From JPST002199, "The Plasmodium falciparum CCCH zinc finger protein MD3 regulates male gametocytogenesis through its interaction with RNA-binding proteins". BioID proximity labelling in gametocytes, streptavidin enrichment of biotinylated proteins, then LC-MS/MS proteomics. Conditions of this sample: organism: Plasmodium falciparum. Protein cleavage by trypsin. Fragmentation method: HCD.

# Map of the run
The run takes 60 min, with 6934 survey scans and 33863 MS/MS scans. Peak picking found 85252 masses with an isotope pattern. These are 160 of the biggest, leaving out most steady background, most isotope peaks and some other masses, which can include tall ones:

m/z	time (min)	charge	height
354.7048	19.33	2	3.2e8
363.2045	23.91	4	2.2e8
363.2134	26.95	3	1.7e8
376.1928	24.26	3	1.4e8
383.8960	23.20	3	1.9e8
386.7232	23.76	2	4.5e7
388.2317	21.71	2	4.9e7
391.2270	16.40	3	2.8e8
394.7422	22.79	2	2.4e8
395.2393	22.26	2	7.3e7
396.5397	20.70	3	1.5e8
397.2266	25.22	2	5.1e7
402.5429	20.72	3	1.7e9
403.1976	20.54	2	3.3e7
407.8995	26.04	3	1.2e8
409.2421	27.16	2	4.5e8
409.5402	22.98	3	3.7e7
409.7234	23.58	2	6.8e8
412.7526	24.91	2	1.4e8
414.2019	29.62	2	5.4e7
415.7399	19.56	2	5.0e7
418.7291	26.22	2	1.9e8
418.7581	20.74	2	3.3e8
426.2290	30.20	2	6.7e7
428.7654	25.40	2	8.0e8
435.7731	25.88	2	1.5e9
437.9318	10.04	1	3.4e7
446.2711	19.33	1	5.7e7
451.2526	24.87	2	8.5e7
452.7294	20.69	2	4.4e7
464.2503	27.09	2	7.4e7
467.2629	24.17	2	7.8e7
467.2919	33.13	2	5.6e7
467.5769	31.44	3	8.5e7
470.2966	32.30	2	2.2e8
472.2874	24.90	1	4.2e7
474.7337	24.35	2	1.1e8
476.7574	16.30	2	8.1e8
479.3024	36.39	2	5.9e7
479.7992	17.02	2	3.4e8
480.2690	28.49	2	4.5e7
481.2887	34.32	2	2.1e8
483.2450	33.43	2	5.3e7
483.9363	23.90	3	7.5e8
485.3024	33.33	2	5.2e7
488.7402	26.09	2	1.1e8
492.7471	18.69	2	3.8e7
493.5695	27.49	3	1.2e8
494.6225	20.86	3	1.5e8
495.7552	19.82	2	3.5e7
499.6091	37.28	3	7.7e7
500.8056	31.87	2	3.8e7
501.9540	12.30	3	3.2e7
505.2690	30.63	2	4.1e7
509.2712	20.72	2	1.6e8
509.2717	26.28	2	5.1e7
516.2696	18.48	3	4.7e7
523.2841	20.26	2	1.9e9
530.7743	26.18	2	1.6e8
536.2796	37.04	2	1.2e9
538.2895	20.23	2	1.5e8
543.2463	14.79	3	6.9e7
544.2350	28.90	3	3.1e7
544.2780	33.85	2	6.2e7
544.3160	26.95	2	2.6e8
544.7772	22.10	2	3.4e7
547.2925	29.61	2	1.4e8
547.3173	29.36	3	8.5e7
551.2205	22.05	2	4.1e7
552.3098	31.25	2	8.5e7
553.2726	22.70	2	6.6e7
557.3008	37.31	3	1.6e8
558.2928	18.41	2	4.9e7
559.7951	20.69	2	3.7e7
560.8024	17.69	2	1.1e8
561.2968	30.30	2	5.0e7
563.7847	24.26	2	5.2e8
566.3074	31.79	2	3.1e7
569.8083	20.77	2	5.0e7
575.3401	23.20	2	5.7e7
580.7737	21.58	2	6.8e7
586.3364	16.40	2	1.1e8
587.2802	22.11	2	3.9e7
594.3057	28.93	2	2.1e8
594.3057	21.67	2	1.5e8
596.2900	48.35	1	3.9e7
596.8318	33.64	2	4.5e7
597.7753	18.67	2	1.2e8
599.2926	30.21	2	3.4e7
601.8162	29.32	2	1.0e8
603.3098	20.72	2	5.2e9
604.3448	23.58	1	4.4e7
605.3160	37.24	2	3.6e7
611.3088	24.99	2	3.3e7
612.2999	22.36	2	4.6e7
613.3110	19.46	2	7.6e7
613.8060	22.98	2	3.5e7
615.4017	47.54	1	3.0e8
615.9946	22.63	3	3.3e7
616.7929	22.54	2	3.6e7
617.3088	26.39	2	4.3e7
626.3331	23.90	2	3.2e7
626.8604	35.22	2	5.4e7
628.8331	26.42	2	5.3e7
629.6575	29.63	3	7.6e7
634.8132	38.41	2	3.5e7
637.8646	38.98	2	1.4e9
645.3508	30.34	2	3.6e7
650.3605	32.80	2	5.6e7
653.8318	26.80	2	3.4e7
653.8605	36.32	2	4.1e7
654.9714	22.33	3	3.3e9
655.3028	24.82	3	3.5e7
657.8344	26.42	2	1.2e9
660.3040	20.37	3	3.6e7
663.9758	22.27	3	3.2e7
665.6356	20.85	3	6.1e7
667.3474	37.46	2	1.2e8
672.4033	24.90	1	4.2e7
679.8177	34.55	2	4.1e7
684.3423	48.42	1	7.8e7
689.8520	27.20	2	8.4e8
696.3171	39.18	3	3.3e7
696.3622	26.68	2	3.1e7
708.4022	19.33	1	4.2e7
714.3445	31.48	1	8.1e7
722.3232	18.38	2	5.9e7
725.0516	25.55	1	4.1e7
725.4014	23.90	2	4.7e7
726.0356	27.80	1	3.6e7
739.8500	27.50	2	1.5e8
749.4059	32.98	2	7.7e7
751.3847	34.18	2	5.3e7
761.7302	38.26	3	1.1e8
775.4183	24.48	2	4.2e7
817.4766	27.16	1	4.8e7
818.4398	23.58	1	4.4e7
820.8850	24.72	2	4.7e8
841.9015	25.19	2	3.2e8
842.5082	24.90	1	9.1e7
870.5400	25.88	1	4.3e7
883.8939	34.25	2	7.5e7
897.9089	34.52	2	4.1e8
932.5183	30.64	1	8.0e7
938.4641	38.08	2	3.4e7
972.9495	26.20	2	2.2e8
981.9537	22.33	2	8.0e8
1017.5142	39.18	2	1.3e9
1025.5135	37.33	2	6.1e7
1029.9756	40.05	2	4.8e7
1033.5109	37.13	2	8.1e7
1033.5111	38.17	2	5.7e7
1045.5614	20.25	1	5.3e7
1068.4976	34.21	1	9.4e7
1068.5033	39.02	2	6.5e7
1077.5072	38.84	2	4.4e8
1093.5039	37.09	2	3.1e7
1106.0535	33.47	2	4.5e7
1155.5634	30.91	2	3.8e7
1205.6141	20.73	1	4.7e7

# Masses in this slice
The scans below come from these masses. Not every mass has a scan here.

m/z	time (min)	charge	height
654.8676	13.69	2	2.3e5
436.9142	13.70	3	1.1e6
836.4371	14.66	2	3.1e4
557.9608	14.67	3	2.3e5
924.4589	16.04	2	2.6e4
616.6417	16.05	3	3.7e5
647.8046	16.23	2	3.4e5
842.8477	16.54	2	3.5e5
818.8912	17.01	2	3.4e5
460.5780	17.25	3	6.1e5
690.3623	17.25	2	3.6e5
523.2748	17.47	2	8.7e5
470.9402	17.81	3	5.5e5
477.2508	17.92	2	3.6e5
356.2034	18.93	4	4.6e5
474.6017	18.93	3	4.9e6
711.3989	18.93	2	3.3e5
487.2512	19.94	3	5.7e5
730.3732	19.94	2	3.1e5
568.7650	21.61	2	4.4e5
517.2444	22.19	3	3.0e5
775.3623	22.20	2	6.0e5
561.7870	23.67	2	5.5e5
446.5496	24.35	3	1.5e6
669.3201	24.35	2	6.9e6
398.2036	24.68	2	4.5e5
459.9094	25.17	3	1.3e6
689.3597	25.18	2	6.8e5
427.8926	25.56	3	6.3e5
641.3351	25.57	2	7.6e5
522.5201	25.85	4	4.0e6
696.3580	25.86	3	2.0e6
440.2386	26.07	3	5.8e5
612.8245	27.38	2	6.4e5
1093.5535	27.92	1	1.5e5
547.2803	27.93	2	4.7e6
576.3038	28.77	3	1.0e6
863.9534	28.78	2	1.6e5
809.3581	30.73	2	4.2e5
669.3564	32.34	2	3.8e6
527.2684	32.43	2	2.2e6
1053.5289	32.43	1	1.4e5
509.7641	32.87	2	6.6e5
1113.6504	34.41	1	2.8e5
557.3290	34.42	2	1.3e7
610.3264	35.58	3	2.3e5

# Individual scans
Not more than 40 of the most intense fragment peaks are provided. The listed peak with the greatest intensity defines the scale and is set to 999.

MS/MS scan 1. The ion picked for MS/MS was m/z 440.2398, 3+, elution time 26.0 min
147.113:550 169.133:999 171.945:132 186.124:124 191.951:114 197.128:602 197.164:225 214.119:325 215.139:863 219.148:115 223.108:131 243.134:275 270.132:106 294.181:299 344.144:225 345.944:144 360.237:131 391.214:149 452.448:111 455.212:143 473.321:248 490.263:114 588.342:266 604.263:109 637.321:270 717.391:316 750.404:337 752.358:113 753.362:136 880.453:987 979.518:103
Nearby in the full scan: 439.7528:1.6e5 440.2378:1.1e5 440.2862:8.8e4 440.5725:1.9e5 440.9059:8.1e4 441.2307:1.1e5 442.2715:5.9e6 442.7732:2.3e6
Best match: LEPVYEDLGRK [confident]
Peak identities:
| m/z | ion |
|---|---|
| 147.113 | y1 |
| 169.133 | internal PV-CO |
| 197.128 | internal PV |
| 215.139 | a2 |
| 243.134 | b2 |
| 360.237 | y3 |
| 473.321 | y4 |
| 490.263 | y8^2 |
| 588.342 | y5 |
| 604.263 | internal PVYED |
| 717.391 | y6 |
| 880.453 | y7 |
| 979.518 | y8 |

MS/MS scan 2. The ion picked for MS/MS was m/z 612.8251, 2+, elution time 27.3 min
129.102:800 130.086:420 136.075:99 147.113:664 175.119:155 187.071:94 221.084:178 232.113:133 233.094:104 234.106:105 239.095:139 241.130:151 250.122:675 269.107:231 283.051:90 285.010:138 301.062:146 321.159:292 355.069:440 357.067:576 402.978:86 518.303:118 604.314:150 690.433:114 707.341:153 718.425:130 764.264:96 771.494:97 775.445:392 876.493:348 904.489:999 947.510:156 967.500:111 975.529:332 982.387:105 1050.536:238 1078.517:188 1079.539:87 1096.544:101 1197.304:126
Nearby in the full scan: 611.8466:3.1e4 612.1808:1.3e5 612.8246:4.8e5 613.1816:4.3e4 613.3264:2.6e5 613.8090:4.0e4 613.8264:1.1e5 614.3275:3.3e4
Best match: TRFISLGEACK [confident]
Peak identities:
| m/z | ion |
|---|---|
| 129.102 | y1-H2O |
| 130.086 | y1-NH3 |
| 147.113 | y1 |
| 187.071 | internal GE |
| 232.113 | y2-H2O |
| 233.094 | y2-NH3 |
| 241.130 | b2-NH3 |
| 250.122 | y2 |
| 321.159 | y3 |
| 518.303 | b4 |
| 604.314 | prec-NH3^2 |
| 690.433 | a6 |
| 707.341 | y7 |
| 718.425 | b6 |
| 775.445 | b7 |
| 876.493 | a8 |
| 904.489 | b8 |
| 967.500 | y9 |
| 975.529 | b9 |

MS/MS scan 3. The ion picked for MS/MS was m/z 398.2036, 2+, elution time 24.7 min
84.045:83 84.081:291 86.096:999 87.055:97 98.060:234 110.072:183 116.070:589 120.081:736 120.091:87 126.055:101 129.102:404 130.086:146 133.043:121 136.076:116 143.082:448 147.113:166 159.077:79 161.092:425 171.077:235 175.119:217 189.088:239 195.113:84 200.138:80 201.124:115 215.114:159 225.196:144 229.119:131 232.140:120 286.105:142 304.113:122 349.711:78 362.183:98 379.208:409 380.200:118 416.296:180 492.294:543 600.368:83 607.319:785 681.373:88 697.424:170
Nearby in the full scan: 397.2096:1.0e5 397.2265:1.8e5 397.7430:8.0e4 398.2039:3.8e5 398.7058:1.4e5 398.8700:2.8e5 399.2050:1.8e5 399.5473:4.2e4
Best match: STDLFGR [confident]
Peak identities:
| m/z | ion |
|---|---|
| 86.096 | imm L/I |
| 120.081 | imm F |
| 161.092 | a2 |
| 171.077 | b2-H2O |
| 175.119 | y1 |
| 189.088 | b2 |
| 201.124 | internal DL-CO |
| 215.114 | y2-NH3 |
| 229.119 | internal DL |
| 232.140 | y2 |
| 286.105 | b3-H2O |
| 304.113 | b3 |
| 362.183 | y3-NH3 |
| 379.208 | y3 |
| 492.294 | y4 |
| 607.319 | y5 |

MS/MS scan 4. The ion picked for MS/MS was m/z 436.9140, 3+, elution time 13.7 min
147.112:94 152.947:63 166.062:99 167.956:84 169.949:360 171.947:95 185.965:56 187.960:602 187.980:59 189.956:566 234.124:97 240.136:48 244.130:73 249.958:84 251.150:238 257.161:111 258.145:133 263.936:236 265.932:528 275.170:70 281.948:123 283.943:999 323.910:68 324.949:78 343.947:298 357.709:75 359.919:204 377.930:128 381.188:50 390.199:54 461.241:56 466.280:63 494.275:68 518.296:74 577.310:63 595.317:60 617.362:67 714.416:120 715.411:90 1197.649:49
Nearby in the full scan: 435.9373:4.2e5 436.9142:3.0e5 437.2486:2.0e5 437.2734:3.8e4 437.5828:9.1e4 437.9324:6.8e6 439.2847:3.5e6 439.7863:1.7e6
Best match: LHSGVTPVKDQK [confident]
Peak identities:
| m/z | ion |
|---|---|
| 147.112 | y1 |
| 251.150 | b2 |
| 257.161 | y2-H2O |
| 258.145 | y2-NH3 |
| 275.170 | y2 |
| 357.709 | y6^2 |
| 390.199 | y3 |
| 466.280 | a5 |
| 494.275 | b5 |
| 518.296 | y4 |
| 577.310 | b6-H2O |
| 595.317 | b6 |
| 617.362 | y5 |
| 714.416 | y6 |

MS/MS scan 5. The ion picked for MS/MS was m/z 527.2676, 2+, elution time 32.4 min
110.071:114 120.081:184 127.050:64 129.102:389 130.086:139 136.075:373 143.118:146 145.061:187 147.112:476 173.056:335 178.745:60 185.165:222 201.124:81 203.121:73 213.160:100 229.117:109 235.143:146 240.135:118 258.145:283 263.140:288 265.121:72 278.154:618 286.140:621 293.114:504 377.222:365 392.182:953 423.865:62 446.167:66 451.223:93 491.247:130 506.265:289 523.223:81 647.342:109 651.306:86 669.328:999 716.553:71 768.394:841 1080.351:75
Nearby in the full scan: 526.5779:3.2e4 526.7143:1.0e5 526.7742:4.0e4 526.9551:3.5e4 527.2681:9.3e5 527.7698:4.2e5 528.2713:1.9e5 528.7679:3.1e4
Best match: DGLVYEVMK [confident]
Peak identities:
| m/z | ion |
|---|---|
| 129.102 | y1-H2O |
| 130.086 | y1-NH3 |
| 136.075 | imm Y |
| 145.061 | a2 |
| 147.112 | y1 |
| 173.056 | b2 |
| 185.165 | internal LV-CO |
| 201.124 | internal EV-CO |
| 213.160 | internal LV |
| 229.117 | internal EV |
| 235.143 | internal VY-CO |
| 258.145 | a3 |
| 263.140 | internal VY |
| 265.121 | internal YE-CO |
| 278.154 | y2 |
| 286.140 | b3 |
| 293.114 | internal YE |
| 377.222 | y3 |
| 392.182 | internal VYE |
| 491.247 | internal VYEV |
| 506.265 | y4 |
| 523.223 | internal YEVM |
| 669.328 | y5 |
| 768.394 | y6 |

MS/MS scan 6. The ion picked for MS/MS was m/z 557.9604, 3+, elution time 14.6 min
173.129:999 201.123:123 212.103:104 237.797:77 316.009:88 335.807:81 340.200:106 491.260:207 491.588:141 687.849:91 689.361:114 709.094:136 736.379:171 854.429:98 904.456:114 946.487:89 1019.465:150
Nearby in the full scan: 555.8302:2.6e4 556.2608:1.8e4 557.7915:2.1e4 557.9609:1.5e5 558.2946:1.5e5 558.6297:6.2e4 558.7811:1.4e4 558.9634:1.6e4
Best match: SIPNKLDSQNGKNEK [probable]
Peak identities:
| m/z | ion |
|---|---|
| 173.129 | a2 |
| 201.123 | b2 |
| 212.103 | internal PN |
| 340.200 | internal PNK |
| 687.849 | y12^2 |
| 689.361 | y6 |
| 736.379 | y13^2 |
| 904.456 | y8 |
| 1019.465 | y9 |

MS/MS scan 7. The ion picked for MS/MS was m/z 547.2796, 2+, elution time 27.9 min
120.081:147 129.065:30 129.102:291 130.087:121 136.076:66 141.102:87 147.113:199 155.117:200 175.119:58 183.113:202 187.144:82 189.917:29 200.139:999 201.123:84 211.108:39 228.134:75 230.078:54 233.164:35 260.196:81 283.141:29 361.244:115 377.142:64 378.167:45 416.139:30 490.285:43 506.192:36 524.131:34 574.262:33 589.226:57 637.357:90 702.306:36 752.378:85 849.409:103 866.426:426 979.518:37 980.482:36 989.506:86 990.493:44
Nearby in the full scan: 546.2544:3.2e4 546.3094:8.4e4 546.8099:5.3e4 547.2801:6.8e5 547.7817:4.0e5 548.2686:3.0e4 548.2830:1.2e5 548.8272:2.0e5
Best match: NINDFETLK [confident]
Peak identities:
| m/z | ion |
|---|---|
| 120.081 | imm F |
| 129.102 | y1-H2O |
| 130.087 | y1-NH3 |
| 147.113 | y1 |
| 200.139 | a2 |
| 211.108 | b2-NH3 |
| 228.134 | b2 |
| 230.078 | internal ND |
| 260.196 | y2 |
| 361.244 | y3 |
| 377.142 | internal NDF |
| 378.167 | internal FET |
| 490.285 | y4 |
| 506.192 | internal NDFE |
| 637.357 | y5 |
| 752.378 | y6 |
| 866.426 | y7 |
| 979.518 | y8 |

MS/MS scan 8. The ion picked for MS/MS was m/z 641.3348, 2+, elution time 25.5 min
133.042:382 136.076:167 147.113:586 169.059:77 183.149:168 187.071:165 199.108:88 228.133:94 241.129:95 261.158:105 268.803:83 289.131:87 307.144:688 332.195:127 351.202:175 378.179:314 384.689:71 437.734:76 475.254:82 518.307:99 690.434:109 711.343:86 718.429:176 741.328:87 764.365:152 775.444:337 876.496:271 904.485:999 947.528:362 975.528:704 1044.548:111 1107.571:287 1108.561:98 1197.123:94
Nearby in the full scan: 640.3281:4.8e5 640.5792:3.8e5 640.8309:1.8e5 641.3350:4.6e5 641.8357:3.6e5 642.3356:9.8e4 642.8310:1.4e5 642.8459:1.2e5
Against scan 2, the neutral mass is about 57.02 Da heavier. The peaks in common include scan 2's b4, b6, b7, b8, b9 and y1. Moved by the same mass: that scan's y2 to 307.144, y3 to 378.179, y7 to 764.365.
Best match: TRFISLGEAC[+57.0215]K [confident]
Peak identities:
| m/z | ion |
|---|---|
| 133.042 | imm C(cam) |
| 147.113 | y1 |
| 169.059 | internal GE-H2O |
| 187.071 | internal GE |
| 241.129 | b2-NH3 |
| 261.158 | internal FI |
| 289.131 | y2-H2O |
| 307.144 | y2 |
| 351.202 | b6-NH3^2 |
| 378.179 | y3 |
| 518.307 | b4 |
| 690.434 | a6 |
| 718.429 | b6 |
| 764.365 | y7 |
| 775.444 | b7 |
| 876.496 | a8 |
| 904.485 | b8 |
| 947.528 | a9 |
| 975.528 | b9 |

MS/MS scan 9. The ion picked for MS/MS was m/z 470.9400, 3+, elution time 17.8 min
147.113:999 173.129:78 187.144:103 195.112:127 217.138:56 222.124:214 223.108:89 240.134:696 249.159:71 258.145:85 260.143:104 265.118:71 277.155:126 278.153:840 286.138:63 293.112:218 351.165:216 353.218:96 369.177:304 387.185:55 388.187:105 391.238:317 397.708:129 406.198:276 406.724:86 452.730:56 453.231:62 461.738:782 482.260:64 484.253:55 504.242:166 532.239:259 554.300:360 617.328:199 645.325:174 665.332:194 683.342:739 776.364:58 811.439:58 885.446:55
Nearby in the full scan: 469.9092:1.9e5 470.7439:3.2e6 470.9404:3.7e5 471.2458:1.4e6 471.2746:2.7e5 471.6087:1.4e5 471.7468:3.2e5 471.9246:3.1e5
Best match: VTILVNKNTGHSK [possible]
Peak identities:
| m/z | ion |
|---|---|
| 147.113 | y1 |
| 173.129 | a2 |
| 484.253 | y9-NH3^2 |
| 885.446 | y8 |

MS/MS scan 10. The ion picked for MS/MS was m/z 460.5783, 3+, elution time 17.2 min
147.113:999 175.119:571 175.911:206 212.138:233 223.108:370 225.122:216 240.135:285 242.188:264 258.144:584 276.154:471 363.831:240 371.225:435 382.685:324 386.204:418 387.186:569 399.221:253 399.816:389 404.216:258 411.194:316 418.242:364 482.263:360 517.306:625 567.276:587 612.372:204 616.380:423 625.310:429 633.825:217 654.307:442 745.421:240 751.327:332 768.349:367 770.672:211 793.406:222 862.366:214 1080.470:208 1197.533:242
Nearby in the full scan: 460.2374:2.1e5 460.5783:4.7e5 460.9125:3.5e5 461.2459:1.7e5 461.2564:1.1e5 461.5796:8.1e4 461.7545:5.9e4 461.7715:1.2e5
Best match: LKELQNSYQEK [confident]
Peak identities:
| m/z | ion |
|---|---|
| 147.113 | y1 |
| 242.188 | b2 |
| 258.144 | y2-H2O |
| 276.154 | y2 |
| 371.225 | b3 |
| 386.204 | y3-H2O |
| 387.186 | y3-NH3 |
| 404.216 | y3 |
| 567.276 | y4 |
| 612.372 | b5 |
| 625.310 | y10-NH3^2 |
| 633.825 | y10^2 |
| 654.307 | y5 |
| 751.327 | y6-NH3 |
| 768.349 | y6 |
Further peaks fit a co-eluting peptide: KFDDQEVVKDR, charge 3, m/z 460.24; its peaks: y1 175.119, y3 418.242, y4 517.306, y5 616.380, y6 745.421

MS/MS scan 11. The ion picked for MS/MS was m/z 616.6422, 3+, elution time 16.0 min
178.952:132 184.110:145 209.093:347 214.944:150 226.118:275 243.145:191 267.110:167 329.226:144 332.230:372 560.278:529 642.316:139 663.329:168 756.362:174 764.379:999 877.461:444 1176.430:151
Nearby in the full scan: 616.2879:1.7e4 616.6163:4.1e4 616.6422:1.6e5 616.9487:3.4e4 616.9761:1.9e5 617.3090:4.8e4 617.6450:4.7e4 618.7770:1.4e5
Best match: NKNGDLNNTLTESDGKK [probable]
Peak identities:
| m/z | ion |
|---|---|
| 226.118 | b2-NH3 |
| 243.145 | b2 |
| 332.230 | y3 |
| 642.316 | b6 |
| 663.329 | y6 |
| 756.362 | b7 |
| 764.379 | y7 |
| 877.461 | y8 |

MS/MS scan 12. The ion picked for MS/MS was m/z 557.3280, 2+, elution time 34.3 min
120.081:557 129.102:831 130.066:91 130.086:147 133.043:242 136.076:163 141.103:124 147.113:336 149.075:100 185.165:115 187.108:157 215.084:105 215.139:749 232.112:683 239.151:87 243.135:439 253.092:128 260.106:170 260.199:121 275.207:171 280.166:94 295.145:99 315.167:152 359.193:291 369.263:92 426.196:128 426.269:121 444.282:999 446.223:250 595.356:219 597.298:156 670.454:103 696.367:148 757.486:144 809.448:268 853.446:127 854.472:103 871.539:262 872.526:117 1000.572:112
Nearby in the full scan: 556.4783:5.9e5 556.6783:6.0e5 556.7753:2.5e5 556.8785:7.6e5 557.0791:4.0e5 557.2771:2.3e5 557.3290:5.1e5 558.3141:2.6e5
Best match: IENSLLPSLK [confident]
Peak identities:
| m/z | ion |
|---|---|
| 129.102 | y1-H2O |
| 130.086 | y1-NH3 |
| 147.113 | y1 |
| 215.139 | a2 |
| 243.135 | b2 |
| 260.199 | y2 |
| 315.167 | internal NSL |
| 426.196 | b4-H2O |
| 426.269 | y4-H2O |
| 444.282 | y4 |
| 670.454 | y6 |
| 757.486 | y7 |
| 854.472 | b8 |
| 871.539 | y8 |
| 1000.572 | y9 |

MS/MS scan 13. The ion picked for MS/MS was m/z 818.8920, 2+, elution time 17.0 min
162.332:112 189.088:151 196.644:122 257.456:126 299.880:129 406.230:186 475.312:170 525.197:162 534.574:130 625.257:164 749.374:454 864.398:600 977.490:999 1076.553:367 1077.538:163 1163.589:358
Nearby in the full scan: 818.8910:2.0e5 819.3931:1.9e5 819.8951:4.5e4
Best match: STGNNSVIDTQNGTTK [probable]
Peak identities:
| m/z | ion |
|---|---|
| 189.088 | b2 |
| 406.230 | y4 |
| 749.374 | y7 |
| 864.398 | y8 |
| 977.490 | y9 |
| 1076.553 | y10 |
| 1163.589 | y11 |

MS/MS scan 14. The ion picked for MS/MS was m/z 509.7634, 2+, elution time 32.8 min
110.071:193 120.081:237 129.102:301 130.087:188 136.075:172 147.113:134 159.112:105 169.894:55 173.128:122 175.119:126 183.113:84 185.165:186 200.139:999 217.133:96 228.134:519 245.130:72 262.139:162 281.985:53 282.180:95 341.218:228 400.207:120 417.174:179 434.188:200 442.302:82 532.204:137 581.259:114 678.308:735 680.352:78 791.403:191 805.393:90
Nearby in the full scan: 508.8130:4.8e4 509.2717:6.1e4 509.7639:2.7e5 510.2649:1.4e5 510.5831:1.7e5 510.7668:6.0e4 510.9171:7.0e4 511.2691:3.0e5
Best match: NLIPFGDDK [confident]
Peak identities:
| m/z | ion |
|---|---|
| 120.081 | imm F |
| 129.102 | y1-H2O |
| 130.087 | y1-NH3 |
| 147.113 | y1 |
| 200.139 | a2 |
| 217.133 | internal PF-CO |
| 228.134 | b2 |
| 245.130 | internal PF |
| 262.139 | y2 |
| 341.218 | b3 |
| 417.174 | internal PFGD |
| 434.188 | y4 |
| 532.204 | internal PFGDD |
| 581.259 | y5 |
| 678.308 | y6 |

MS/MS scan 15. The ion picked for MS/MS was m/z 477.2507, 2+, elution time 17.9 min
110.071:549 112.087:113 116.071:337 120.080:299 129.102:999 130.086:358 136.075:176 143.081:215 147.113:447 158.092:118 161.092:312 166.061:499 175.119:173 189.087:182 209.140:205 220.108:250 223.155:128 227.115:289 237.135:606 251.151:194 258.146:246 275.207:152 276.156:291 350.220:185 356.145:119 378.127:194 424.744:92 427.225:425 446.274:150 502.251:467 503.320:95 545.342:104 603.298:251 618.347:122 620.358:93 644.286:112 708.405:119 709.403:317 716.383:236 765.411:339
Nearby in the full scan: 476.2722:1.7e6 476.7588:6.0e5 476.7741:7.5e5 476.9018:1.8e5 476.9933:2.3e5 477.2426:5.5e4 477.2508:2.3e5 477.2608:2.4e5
Best match: STFDDIKK [confident]
Peak identities:
| m/z | ion |
|---|---|
| 120.080 | imm F |
| 129.102 | y1-H2O |
| 130.086 | y1-NH3 |
| 147.113 | y1 |
| 161.092 | a2 |
| 189.087 | b2 |
| 275.207 | y2 |
| 378.127 | internal FDD |
| 503.320 | y4 |
| 618.347 | y5 |
| 765.411 | y6 |
Further peaks fit a co-eluting peptide: VHLTPEEK, charge 2, m/z 476.76; its peaks: b2 237.135, y2 276.156, b3 350.220, y4 502.251, y5 603.298, y6 716.383

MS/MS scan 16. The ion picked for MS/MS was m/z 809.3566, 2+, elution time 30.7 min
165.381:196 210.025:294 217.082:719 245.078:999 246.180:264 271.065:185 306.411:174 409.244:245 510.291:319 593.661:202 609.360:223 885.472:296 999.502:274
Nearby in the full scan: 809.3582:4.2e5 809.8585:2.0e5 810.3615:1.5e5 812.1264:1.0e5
Best match: DEMDQNFEVTYVK [confident]
Peak identities:
| m/z | ion |
|---|---|
| 217.082 | a2 |
| 245.078 | b2 |
| 246.180 | y2 |
| 409.244 | y3 |
| 510.291 | y4 |
| 609.360 | y5 |
| 885.472 | y7 |
| 999.502 | y8 |

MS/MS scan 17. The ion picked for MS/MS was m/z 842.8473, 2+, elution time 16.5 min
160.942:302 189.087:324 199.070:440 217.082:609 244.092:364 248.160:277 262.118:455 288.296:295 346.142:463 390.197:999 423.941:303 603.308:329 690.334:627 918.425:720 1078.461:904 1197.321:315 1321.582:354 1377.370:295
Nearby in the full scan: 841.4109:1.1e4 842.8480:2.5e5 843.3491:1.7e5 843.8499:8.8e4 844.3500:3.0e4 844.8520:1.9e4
Best match: DTFNEC[+57.0215]NNSNVNEK [probable]
Peak identities:
| m/z | ion |
|---|---|
| 189.087 | a2 |
| 199.070 | b2-H2O |
| 217.082 | b2 |
| 244.092 | internal NE |
| 262.118 | internal FN |
| 346.142 | b3-H2O |
| 390.197 | y3 |
| 603.308 | y5 |
| 690.334 | y6 |
| 918.425 | y8 |
| 1078.461 | y9 |

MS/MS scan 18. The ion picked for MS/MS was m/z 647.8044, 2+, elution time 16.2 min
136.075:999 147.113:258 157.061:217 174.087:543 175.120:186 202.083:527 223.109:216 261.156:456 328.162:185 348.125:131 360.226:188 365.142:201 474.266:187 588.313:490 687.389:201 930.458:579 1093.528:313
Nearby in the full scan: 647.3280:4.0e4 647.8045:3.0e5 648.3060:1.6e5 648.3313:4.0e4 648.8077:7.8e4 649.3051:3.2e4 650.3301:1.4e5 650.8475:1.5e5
Best match: NSYDQVNNVNK [confident]
Peak identities:
| m/z | ion |
|---|---|
| 136.075 | imm Y |
| 147.113 | y1 |
| 174.087 | a2 |
| 202.083 | b2 |
| 261.156 | y2 |
| 328.162 | internal VNN |
| 348.125 | b3-NH3 |
| 360.226 | y3 |
| 365.142 | b3 |
| 474.266 | y4 |
| 588.313 | y5 |
| 687.389 | y6 |
| 930.458 | y8 |
| 1093.528 | y9 |

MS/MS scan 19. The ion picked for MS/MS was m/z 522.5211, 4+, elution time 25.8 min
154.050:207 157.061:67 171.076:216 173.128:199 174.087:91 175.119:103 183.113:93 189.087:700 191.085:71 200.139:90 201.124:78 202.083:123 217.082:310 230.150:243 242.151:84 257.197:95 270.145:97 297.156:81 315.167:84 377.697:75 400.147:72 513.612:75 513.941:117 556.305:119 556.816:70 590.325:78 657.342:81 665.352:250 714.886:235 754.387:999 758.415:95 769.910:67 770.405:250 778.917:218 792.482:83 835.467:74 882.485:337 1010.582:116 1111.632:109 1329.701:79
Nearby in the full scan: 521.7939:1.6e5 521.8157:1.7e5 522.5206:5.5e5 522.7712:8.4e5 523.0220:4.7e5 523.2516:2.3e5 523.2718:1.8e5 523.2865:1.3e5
Best match: SENSIQVSMTKKPTFYAR [confident]
Peak identities:
| m/z | ion |
|---|---|
| 173.128 | internal SI-CO |
| 174.087 | internal NS-CO |
| 175.119 | y1 |
| 183.113 | internal SI-H2O |
| 189.087 | a2 |
| 201.124 | internal SI |
| 202.083 | internal NS |
| 217.082 | b2 |
| 230.150 | internal TK |
| 242.151 | internal IQ |
| 257.197 | internal KK |
| 297.156 | internal NSI-H2O |
| 315.167 | internal NSI |
| 377.697 | y6^2 |
| 400.147 | b4-H2O |
| 657.342 | y5 |
| 665.352 | y11^2 |
| 714.886 | y12^2 |
| 754.387 | y6 |
| 769.910 | y13-H2O^2 |
| 770.405 | y13-NH3^2 |
| 778.917 | y13^2 |
| 835.467 | y14^2 |
| 882.485 | y7 |
| 1010.582 | y8 |
| 1111.632 | y9 |
| 1329.701 | y11 |

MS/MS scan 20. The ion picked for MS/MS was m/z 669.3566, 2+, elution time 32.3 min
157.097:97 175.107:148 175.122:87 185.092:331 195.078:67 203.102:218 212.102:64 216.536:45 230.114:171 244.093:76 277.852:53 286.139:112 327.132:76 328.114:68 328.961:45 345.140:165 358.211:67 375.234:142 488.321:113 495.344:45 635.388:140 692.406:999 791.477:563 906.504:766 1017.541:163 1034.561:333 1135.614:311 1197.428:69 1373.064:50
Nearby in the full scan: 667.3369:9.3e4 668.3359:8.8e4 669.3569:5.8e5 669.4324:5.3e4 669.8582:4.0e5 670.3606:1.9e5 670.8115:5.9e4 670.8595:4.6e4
Best match: TTTQDVGFLTVR [confident]
Peak identities:
| m/z | ion |
|---|---|
| 157.097 | internal VG |
| 175.107 | a2 |
| 175.122 | y1 |
| 185.092 | b2-H2O |
| 203.102 | b2 |
| 212.102 | internal TQ-H2O |
| 230.114 | internal TQ |
| 244.093 | internal QD |
| 286.139 | b3-H2O |
| 327.132 | internal TQD-H2O |
| 345.140 | internal TQD |
| 358.211 | y3-NH3 |
| 375.234 | y3 |
| 488.321 | y4 |
| 635.388 | y5 |
| 692.406 | y6 |
| 791.477 | y7 |
| 906.504 | y8 |
| 1017.541 | y9-NH3 |
| 1034.561 | y9 |
| 1135.614 | y10 |

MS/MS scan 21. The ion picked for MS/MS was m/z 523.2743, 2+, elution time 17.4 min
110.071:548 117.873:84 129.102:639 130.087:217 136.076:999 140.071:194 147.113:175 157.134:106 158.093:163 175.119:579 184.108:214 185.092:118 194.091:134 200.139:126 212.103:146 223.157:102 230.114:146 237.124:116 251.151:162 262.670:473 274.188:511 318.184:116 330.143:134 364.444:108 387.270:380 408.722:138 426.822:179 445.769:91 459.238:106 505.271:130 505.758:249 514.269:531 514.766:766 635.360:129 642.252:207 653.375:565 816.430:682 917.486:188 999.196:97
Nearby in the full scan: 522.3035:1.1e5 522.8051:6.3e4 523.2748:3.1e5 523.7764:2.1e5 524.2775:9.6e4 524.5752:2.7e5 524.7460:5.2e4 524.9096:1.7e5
Best match: QTYEHIVR [confident]
Peak identities:
| m/z | ion |
|---|---|
| 110.071 | imm H |
| 136.076 | imm Y |
| 158.093 | y1-NH3 |
| 175.119 | y1 |
| 212.103 | b2-H2O |
| 223.157 | internal HI-CO |
| 230.114 | b2 |
| 251.151 | internal HI |
| 262.670 | y4^2 |
| 274.188 | y2 |
| 318.184 | y5-H2O^2 |
| 330.143 | b5^2 |
| 387.270 | y3 |
| 408.722 | y6^2 |
| 514.269 | prec-H2O^2 |
| 514.766 | prec-NH3^2 |
| 635.360 | y5-H2O |
| 642.252 | b5-NH3 |
| 653.375 | y5 |
| 816.430 | y6 |
| 917.486 | y7 |

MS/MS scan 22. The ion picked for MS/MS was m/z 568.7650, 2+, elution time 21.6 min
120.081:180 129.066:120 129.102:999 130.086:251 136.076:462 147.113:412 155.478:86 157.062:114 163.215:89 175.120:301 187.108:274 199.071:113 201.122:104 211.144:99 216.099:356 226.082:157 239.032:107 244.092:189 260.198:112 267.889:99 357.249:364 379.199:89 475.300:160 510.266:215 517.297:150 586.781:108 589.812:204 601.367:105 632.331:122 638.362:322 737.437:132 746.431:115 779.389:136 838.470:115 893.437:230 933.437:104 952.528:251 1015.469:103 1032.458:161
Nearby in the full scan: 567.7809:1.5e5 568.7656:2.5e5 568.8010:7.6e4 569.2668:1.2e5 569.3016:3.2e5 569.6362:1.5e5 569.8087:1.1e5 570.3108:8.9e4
Best match: NENFDEQLK [confident]
Peak identities:
| m/z | ion |
|---|---|
| 120.081 | imm F |
| 129.102 | y1-H2O |
| 130.086 | y1-NH3 |
| 147.113 | y1 |
| 216.099 | a2 |
| 226.082 | b2-H2O |
| 244.092 | b2 |
| 260.198 | y2 |
| 517.297 | y4 |
| 632.331 | y5 |
| 779.389 | y6 |
| 893.437 | y7 |

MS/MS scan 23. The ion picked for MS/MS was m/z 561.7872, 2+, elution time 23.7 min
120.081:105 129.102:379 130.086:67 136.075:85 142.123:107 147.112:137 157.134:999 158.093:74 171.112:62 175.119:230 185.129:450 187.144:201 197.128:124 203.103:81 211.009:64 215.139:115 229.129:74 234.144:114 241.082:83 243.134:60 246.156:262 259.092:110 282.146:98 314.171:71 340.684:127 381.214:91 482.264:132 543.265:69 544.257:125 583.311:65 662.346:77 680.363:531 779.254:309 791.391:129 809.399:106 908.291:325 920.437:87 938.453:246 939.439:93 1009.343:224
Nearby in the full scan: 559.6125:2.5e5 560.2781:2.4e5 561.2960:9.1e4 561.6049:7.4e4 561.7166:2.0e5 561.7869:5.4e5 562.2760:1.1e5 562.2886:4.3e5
Best match: ALEEPTTFSK [confident]
Peak identities:
| m/z | ion |
|---|---|
| 120.081 | imm F |
| 129.102 | y1-H2O |
| 130.086 | y1-NH3 |
| 147.112 | y1 |
| 157.134 | a2 |
| 185.129 | b2 |
| 203.103 | internal TT |
| 215.139 | internal LE-CO |
| 234.144 | y2 |
| 241.082 | internal EE-H2O |
| 243.134 | internal LE |
| 259.092 | internal EE |
| 314.171 | b3 |
| 340.684 | y6^2 |
| 381.214 | y3 |
| 482.264 | y4 |
| 583.311 | y5 |
| 662.346 | y6-H2O |
| 680.363 | y6 |
| 791.391 | y7-H2O |
| 809.399 | y7 |
| 920.437 | y8-H2O |
| 938.453 | y8 |

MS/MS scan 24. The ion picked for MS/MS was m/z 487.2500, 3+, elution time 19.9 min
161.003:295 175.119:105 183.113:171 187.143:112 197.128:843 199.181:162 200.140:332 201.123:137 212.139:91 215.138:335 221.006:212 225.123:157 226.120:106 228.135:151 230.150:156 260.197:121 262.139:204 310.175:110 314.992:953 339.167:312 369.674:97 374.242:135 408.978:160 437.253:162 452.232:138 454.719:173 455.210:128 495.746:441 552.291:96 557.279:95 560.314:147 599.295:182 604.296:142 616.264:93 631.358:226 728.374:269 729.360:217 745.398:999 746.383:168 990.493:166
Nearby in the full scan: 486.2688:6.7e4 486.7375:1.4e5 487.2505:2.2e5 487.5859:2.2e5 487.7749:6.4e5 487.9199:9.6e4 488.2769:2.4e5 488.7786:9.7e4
Best match: ELNISGNKNDIDK [probable]
Peak identities:
| m/z | ion |
|---|---|
| 215.138 | a2 |
| 225.123 | b2-H2O |
| 262.139 | y2 |
| 339.167 | b3-H2O |
| 452.232 | y8^2 |
| 495.746 | y9^2 |
| 552.291 | y10^2 |
| 604.296 | y5 |
| 990.493 | y9 |

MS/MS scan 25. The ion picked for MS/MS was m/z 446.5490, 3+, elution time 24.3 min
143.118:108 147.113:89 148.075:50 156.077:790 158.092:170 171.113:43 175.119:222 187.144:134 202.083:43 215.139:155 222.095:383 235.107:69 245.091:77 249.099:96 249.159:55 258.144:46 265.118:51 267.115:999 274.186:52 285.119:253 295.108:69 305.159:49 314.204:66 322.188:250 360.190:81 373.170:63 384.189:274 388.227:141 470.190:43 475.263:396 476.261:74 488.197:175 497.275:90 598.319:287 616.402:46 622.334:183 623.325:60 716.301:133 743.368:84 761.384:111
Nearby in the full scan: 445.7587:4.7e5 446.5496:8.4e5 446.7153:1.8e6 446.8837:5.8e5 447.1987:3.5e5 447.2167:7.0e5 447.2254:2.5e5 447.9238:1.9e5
Best match: KEDDLDFSNVR [confident]
Peak identities:
| m/z | ion |
|---|---|
| 158.092 | y1-NH3 |
| 175.119 | y1 |
| 258.144 | b2 |
| 274.186 | y2 |
| 373.170 | b3 |
| 388.227 | y3 |
| 470.190 | b4-H2O |
| 475.263 | y4 |
| 488.197 | b4 |
| 622.334 | y5 |
| 716.301 | b6 |

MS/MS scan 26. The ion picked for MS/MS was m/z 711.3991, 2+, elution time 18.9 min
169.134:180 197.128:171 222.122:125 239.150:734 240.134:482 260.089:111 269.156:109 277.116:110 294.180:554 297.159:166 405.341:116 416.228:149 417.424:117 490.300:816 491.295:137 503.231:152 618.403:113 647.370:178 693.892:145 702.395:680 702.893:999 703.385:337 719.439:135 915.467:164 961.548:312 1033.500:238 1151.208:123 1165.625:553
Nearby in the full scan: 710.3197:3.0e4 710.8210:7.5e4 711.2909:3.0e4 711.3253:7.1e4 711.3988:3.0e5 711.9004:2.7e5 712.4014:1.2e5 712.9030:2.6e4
Best match: QKGFGGQTKPVFK [confident]
Peak identities:
| m/z | ion |
|---|---|
| 169.134 | internal PV-CO |
| 197.128 | internal PV |
| 239.150 | b2-H2O |
| 240.134 | b2-NH3 |
| 294.180 | y2 |
| 297.159 | b3-NH3 |
| 490.300 | y4 |
| 618.403 | y5 |
| 647.370 | y12^2 |
| 702.395 | prec-H2O^2 |
| 702.893 | prec-NH3^2 |
| 719.439 | y6 |
| 915.467 | b9-NH3 |
| 961.548 | y9 |
| 1165.625 | y11 |

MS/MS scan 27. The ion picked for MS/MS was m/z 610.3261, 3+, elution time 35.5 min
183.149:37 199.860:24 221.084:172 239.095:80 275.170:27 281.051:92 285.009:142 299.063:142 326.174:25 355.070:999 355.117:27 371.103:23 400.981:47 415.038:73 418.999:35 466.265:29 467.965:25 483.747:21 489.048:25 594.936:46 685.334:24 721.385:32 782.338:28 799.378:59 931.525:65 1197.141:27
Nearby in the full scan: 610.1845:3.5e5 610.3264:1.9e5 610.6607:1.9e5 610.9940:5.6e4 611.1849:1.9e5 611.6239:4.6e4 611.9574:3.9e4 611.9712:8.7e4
Best match: KC[+57.0215]PVAENVPIDFLAQK [probable]
Peak identities:
| m/z | ion |
|---|---|
| 275.170 | y2 |
| 466.265 | y8^2 |
| 685.334 | b6 |
| 721.385 | y6 |
| 782.338 | b7-NH3 |
| 799.378 | b7 |
| 931.525 | y8 |

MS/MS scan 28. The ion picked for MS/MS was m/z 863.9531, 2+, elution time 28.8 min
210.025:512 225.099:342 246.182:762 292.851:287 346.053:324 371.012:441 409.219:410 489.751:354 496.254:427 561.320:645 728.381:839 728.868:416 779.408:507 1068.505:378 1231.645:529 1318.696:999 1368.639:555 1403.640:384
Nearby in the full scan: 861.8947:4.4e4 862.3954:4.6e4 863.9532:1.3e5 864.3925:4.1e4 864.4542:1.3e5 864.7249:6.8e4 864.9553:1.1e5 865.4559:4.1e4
Best match: GLTHSANGSLEVSDIVK [probable]
Peak identities:
| m/z | ion |
|---|---|
| 225.099 | internal HS |
| 246.182 | y2 |
| 409.219 | b4 |
| 496.254 | b5 |
| 561.320 | y5 |
| 728.381 | y14^2 |
| 1231.645 | y12 |
| 1318.696 | y13 |
| 1368.639 | b14 |

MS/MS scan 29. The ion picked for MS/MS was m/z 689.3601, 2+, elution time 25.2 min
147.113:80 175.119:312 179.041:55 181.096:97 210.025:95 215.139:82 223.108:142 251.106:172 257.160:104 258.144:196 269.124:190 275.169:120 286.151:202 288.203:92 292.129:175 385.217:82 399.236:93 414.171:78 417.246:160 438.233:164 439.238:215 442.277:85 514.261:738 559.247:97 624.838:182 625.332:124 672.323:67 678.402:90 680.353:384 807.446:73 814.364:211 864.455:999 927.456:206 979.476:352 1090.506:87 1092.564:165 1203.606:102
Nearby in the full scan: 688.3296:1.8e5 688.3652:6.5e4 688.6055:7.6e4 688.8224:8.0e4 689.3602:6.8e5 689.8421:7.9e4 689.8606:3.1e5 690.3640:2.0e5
Best match: ERLDGENIYIR [confident]
Peak identities:
| m/z | ion |
|---|---|
| 175.119 | y1 |
| 269.124 | b2-NH3 |
| 286.151 | b2 |
| 288.203 | y2 |
| 385.217 | internal RLD |
| 399.236 | b3 |
| 514.261 | b4 |
| 624.838 | y10^2 |
| 678.402 | y5 |
| 680.353 | prec-H2O^2 |
| 807.446 | y6 |
| 814.364 | b7 |
| 864.455 | y7 |
| 927.456 | b8 |
| 979.476 | y8 |
| 1090.506 | b9 |
| 1092.564 | y9 |
| 1203.606 | b10 |

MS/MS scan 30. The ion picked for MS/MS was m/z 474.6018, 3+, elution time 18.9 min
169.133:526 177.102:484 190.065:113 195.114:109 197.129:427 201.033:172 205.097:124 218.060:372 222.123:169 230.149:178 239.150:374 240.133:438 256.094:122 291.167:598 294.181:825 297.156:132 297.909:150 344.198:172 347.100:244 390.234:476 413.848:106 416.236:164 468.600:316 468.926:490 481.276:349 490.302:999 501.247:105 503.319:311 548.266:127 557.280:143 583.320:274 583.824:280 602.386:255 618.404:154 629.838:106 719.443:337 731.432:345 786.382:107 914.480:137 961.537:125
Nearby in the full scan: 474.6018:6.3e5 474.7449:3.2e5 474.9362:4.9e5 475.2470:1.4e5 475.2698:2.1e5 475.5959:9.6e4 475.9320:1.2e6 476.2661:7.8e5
Same neutral mass as scan 26, in a different charge state and at about the same time. The peaks in common include that scan's y2, y4, y6 and y9.
Best match: QKGFGGQTKPVFK [confident]
Peak identities:
| m/z | ion |
|---|---|
| 177.102 | internal GF-CO |
| 197.129 | y3^2 |
| 205.097 | internal GF |
| 222.123 | b4-H2O^2 |
| 230.149 | internal TK |
| 239.150 | b2-H2O |
| 240.133 | b2-NH3 |
| 294.181 | y2 |
| 297.156 | b3-NH3 |
| 344.198 | internal PVF |
| 468.600 | prec-H2O^3 |
| 468.926 | prec-NH3^3 |
| 481.276 | y9^2 |
| 490.302 | y4 |
| 501.247 | b5-NH3 |
| 557.280 | b6-H2O |
| 583.320 | y11^2 |
| 583.824 | y11^2+i |
| 629.838 | b12-NH3^2 |
| 719.443 | y6 |
| 786.382 | b8-H2O |
| 914.480 | b9-H2O |
| 961.537 | y9 |
Further peaks fit a co-eluting peptide: GC[+57.0215]EVIVSGK, charge 2, m/z 474.74; its peaks: b2 218.060, y3 291.167, b3 347.100, y4 390.234, y5 503.319, y6 602.386, y7 731.432

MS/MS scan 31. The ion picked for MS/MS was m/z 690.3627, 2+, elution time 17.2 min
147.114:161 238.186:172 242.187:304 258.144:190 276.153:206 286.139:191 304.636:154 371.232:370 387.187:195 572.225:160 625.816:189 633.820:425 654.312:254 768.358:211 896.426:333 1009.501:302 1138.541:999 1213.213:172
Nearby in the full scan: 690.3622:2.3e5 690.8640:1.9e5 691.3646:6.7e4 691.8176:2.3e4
The same neutral mass as scan 10, in a different charge state and at about the same time. Shared peaks include that scan's b2, b3, y1, y2, y5, y6 and y10^2.
Best match: LKELQNSYQEK [confident]
Peak identities:
| m/z | ion |
|---|---|
| 147.114 | y1 |
| 242.187 | b2 |
| 258.144 | y2-H2O |
| 276.153 | y2 |
| 371.232 | b3 |
| 387.187 | y3-NH3 |
| 633.820 | y10^2 |
| 654.312 | y5 |
| 768.358 | y6 |
| 896.426 | y7 |
| 1009.501 | y8 |
| 1138.541 | y9 |

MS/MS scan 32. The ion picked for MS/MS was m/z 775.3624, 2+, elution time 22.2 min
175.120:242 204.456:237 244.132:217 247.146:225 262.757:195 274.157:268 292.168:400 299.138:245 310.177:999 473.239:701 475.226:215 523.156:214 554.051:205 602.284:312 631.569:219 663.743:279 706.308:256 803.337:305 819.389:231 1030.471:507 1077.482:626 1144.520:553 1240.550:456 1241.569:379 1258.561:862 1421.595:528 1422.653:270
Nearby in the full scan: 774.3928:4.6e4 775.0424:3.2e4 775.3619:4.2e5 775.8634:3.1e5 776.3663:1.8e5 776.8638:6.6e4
Best match: KYNNGELEEYYK [confident]
Peak identities:
| m/z | ion |
|---|---|
| 274.157 | b2-H2O |
| 292.168 | b2 |
| 310.177 | y2 |
| 473.239 | y3 |
| 602.284 | y4 |
| 706.308 | b6 |
| 819.389 | b7 |
| 1030.471 | y8 |
| 1077.482 | b9 |
| 1144.520 | y9 |
| 1240.550 | b10 |
| 1258.561 | y10 |

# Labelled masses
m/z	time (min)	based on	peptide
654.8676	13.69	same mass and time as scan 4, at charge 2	LHSGVTPVKDQK
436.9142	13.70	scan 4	LHSGVTPVKDQK
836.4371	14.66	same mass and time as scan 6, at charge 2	SIPNKLDSQNGKNEK
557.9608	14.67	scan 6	SIPNKLDSQNGKNEK
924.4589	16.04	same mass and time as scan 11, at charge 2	NKNGDLNNTLTESDGKK
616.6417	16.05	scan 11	NKNGDLNNTLTESDGKK
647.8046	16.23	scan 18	NSYDQVNNVNK
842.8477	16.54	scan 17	DTFNEC[+57.0215]NNSNVNEK
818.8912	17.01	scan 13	STGNNSVIDTQNGTTK
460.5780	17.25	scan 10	LKELQNSYQEK
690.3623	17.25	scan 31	LKELQNSYQEK
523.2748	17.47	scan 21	QTYEHIVR
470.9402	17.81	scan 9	VTILVNKNTGHSK (uncertain)
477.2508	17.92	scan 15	STFDDIKK
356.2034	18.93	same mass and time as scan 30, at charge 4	QKGFGGQTKPVFK
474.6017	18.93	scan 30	QKGFGGQTKPVFK
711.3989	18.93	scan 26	QKGFGGQTKPVFK
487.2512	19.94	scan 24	ELNISGNKNDIDK
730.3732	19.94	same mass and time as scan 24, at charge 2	ELNISGNKNDIDK
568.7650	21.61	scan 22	NENFDEQLK
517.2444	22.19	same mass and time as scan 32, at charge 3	KYNNGELEEYYK
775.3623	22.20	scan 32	KYNNGELEEYYK
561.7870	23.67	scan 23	ALEEPTTFSK
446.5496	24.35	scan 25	KEDDLDFSNVR
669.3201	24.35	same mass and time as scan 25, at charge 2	KEDDLDFSNVR
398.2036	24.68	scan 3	STDLFGR
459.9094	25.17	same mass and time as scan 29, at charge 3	ERLDGENIYIR
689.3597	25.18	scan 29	ERLDGENIYIR
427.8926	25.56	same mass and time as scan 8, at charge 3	TRFISLGEAC[+57.0215]K
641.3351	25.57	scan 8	TRFISLGEAC[+57.0215]K
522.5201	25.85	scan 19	SENSIQVSMTKKPTFYAR
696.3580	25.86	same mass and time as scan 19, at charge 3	SENSIQVSMTKKPTFYAR
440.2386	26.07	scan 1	LEPVYEDLGRK
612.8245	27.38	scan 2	TRFISLGEACK
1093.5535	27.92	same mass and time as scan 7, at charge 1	NINDFETLK
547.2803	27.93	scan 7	NINDFETLK
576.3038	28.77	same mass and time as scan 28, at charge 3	GLTHSANGSLEVSDIVK
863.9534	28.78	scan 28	GLTHSANGSLEVSDIVK
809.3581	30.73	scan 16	DEMDQNFEVTYVK
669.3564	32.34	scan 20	TTTQDVGFLTVR
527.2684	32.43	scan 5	DGLVYEVMK
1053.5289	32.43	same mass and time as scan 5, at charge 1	DGLVYEVMK
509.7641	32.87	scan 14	NLIPFGDDK
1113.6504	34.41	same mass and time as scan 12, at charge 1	IENSLLPSLK
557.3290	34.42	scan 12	IENSLLPSLK
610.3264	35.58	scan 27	KC[+57.0215]PVAENVPIDFLAQK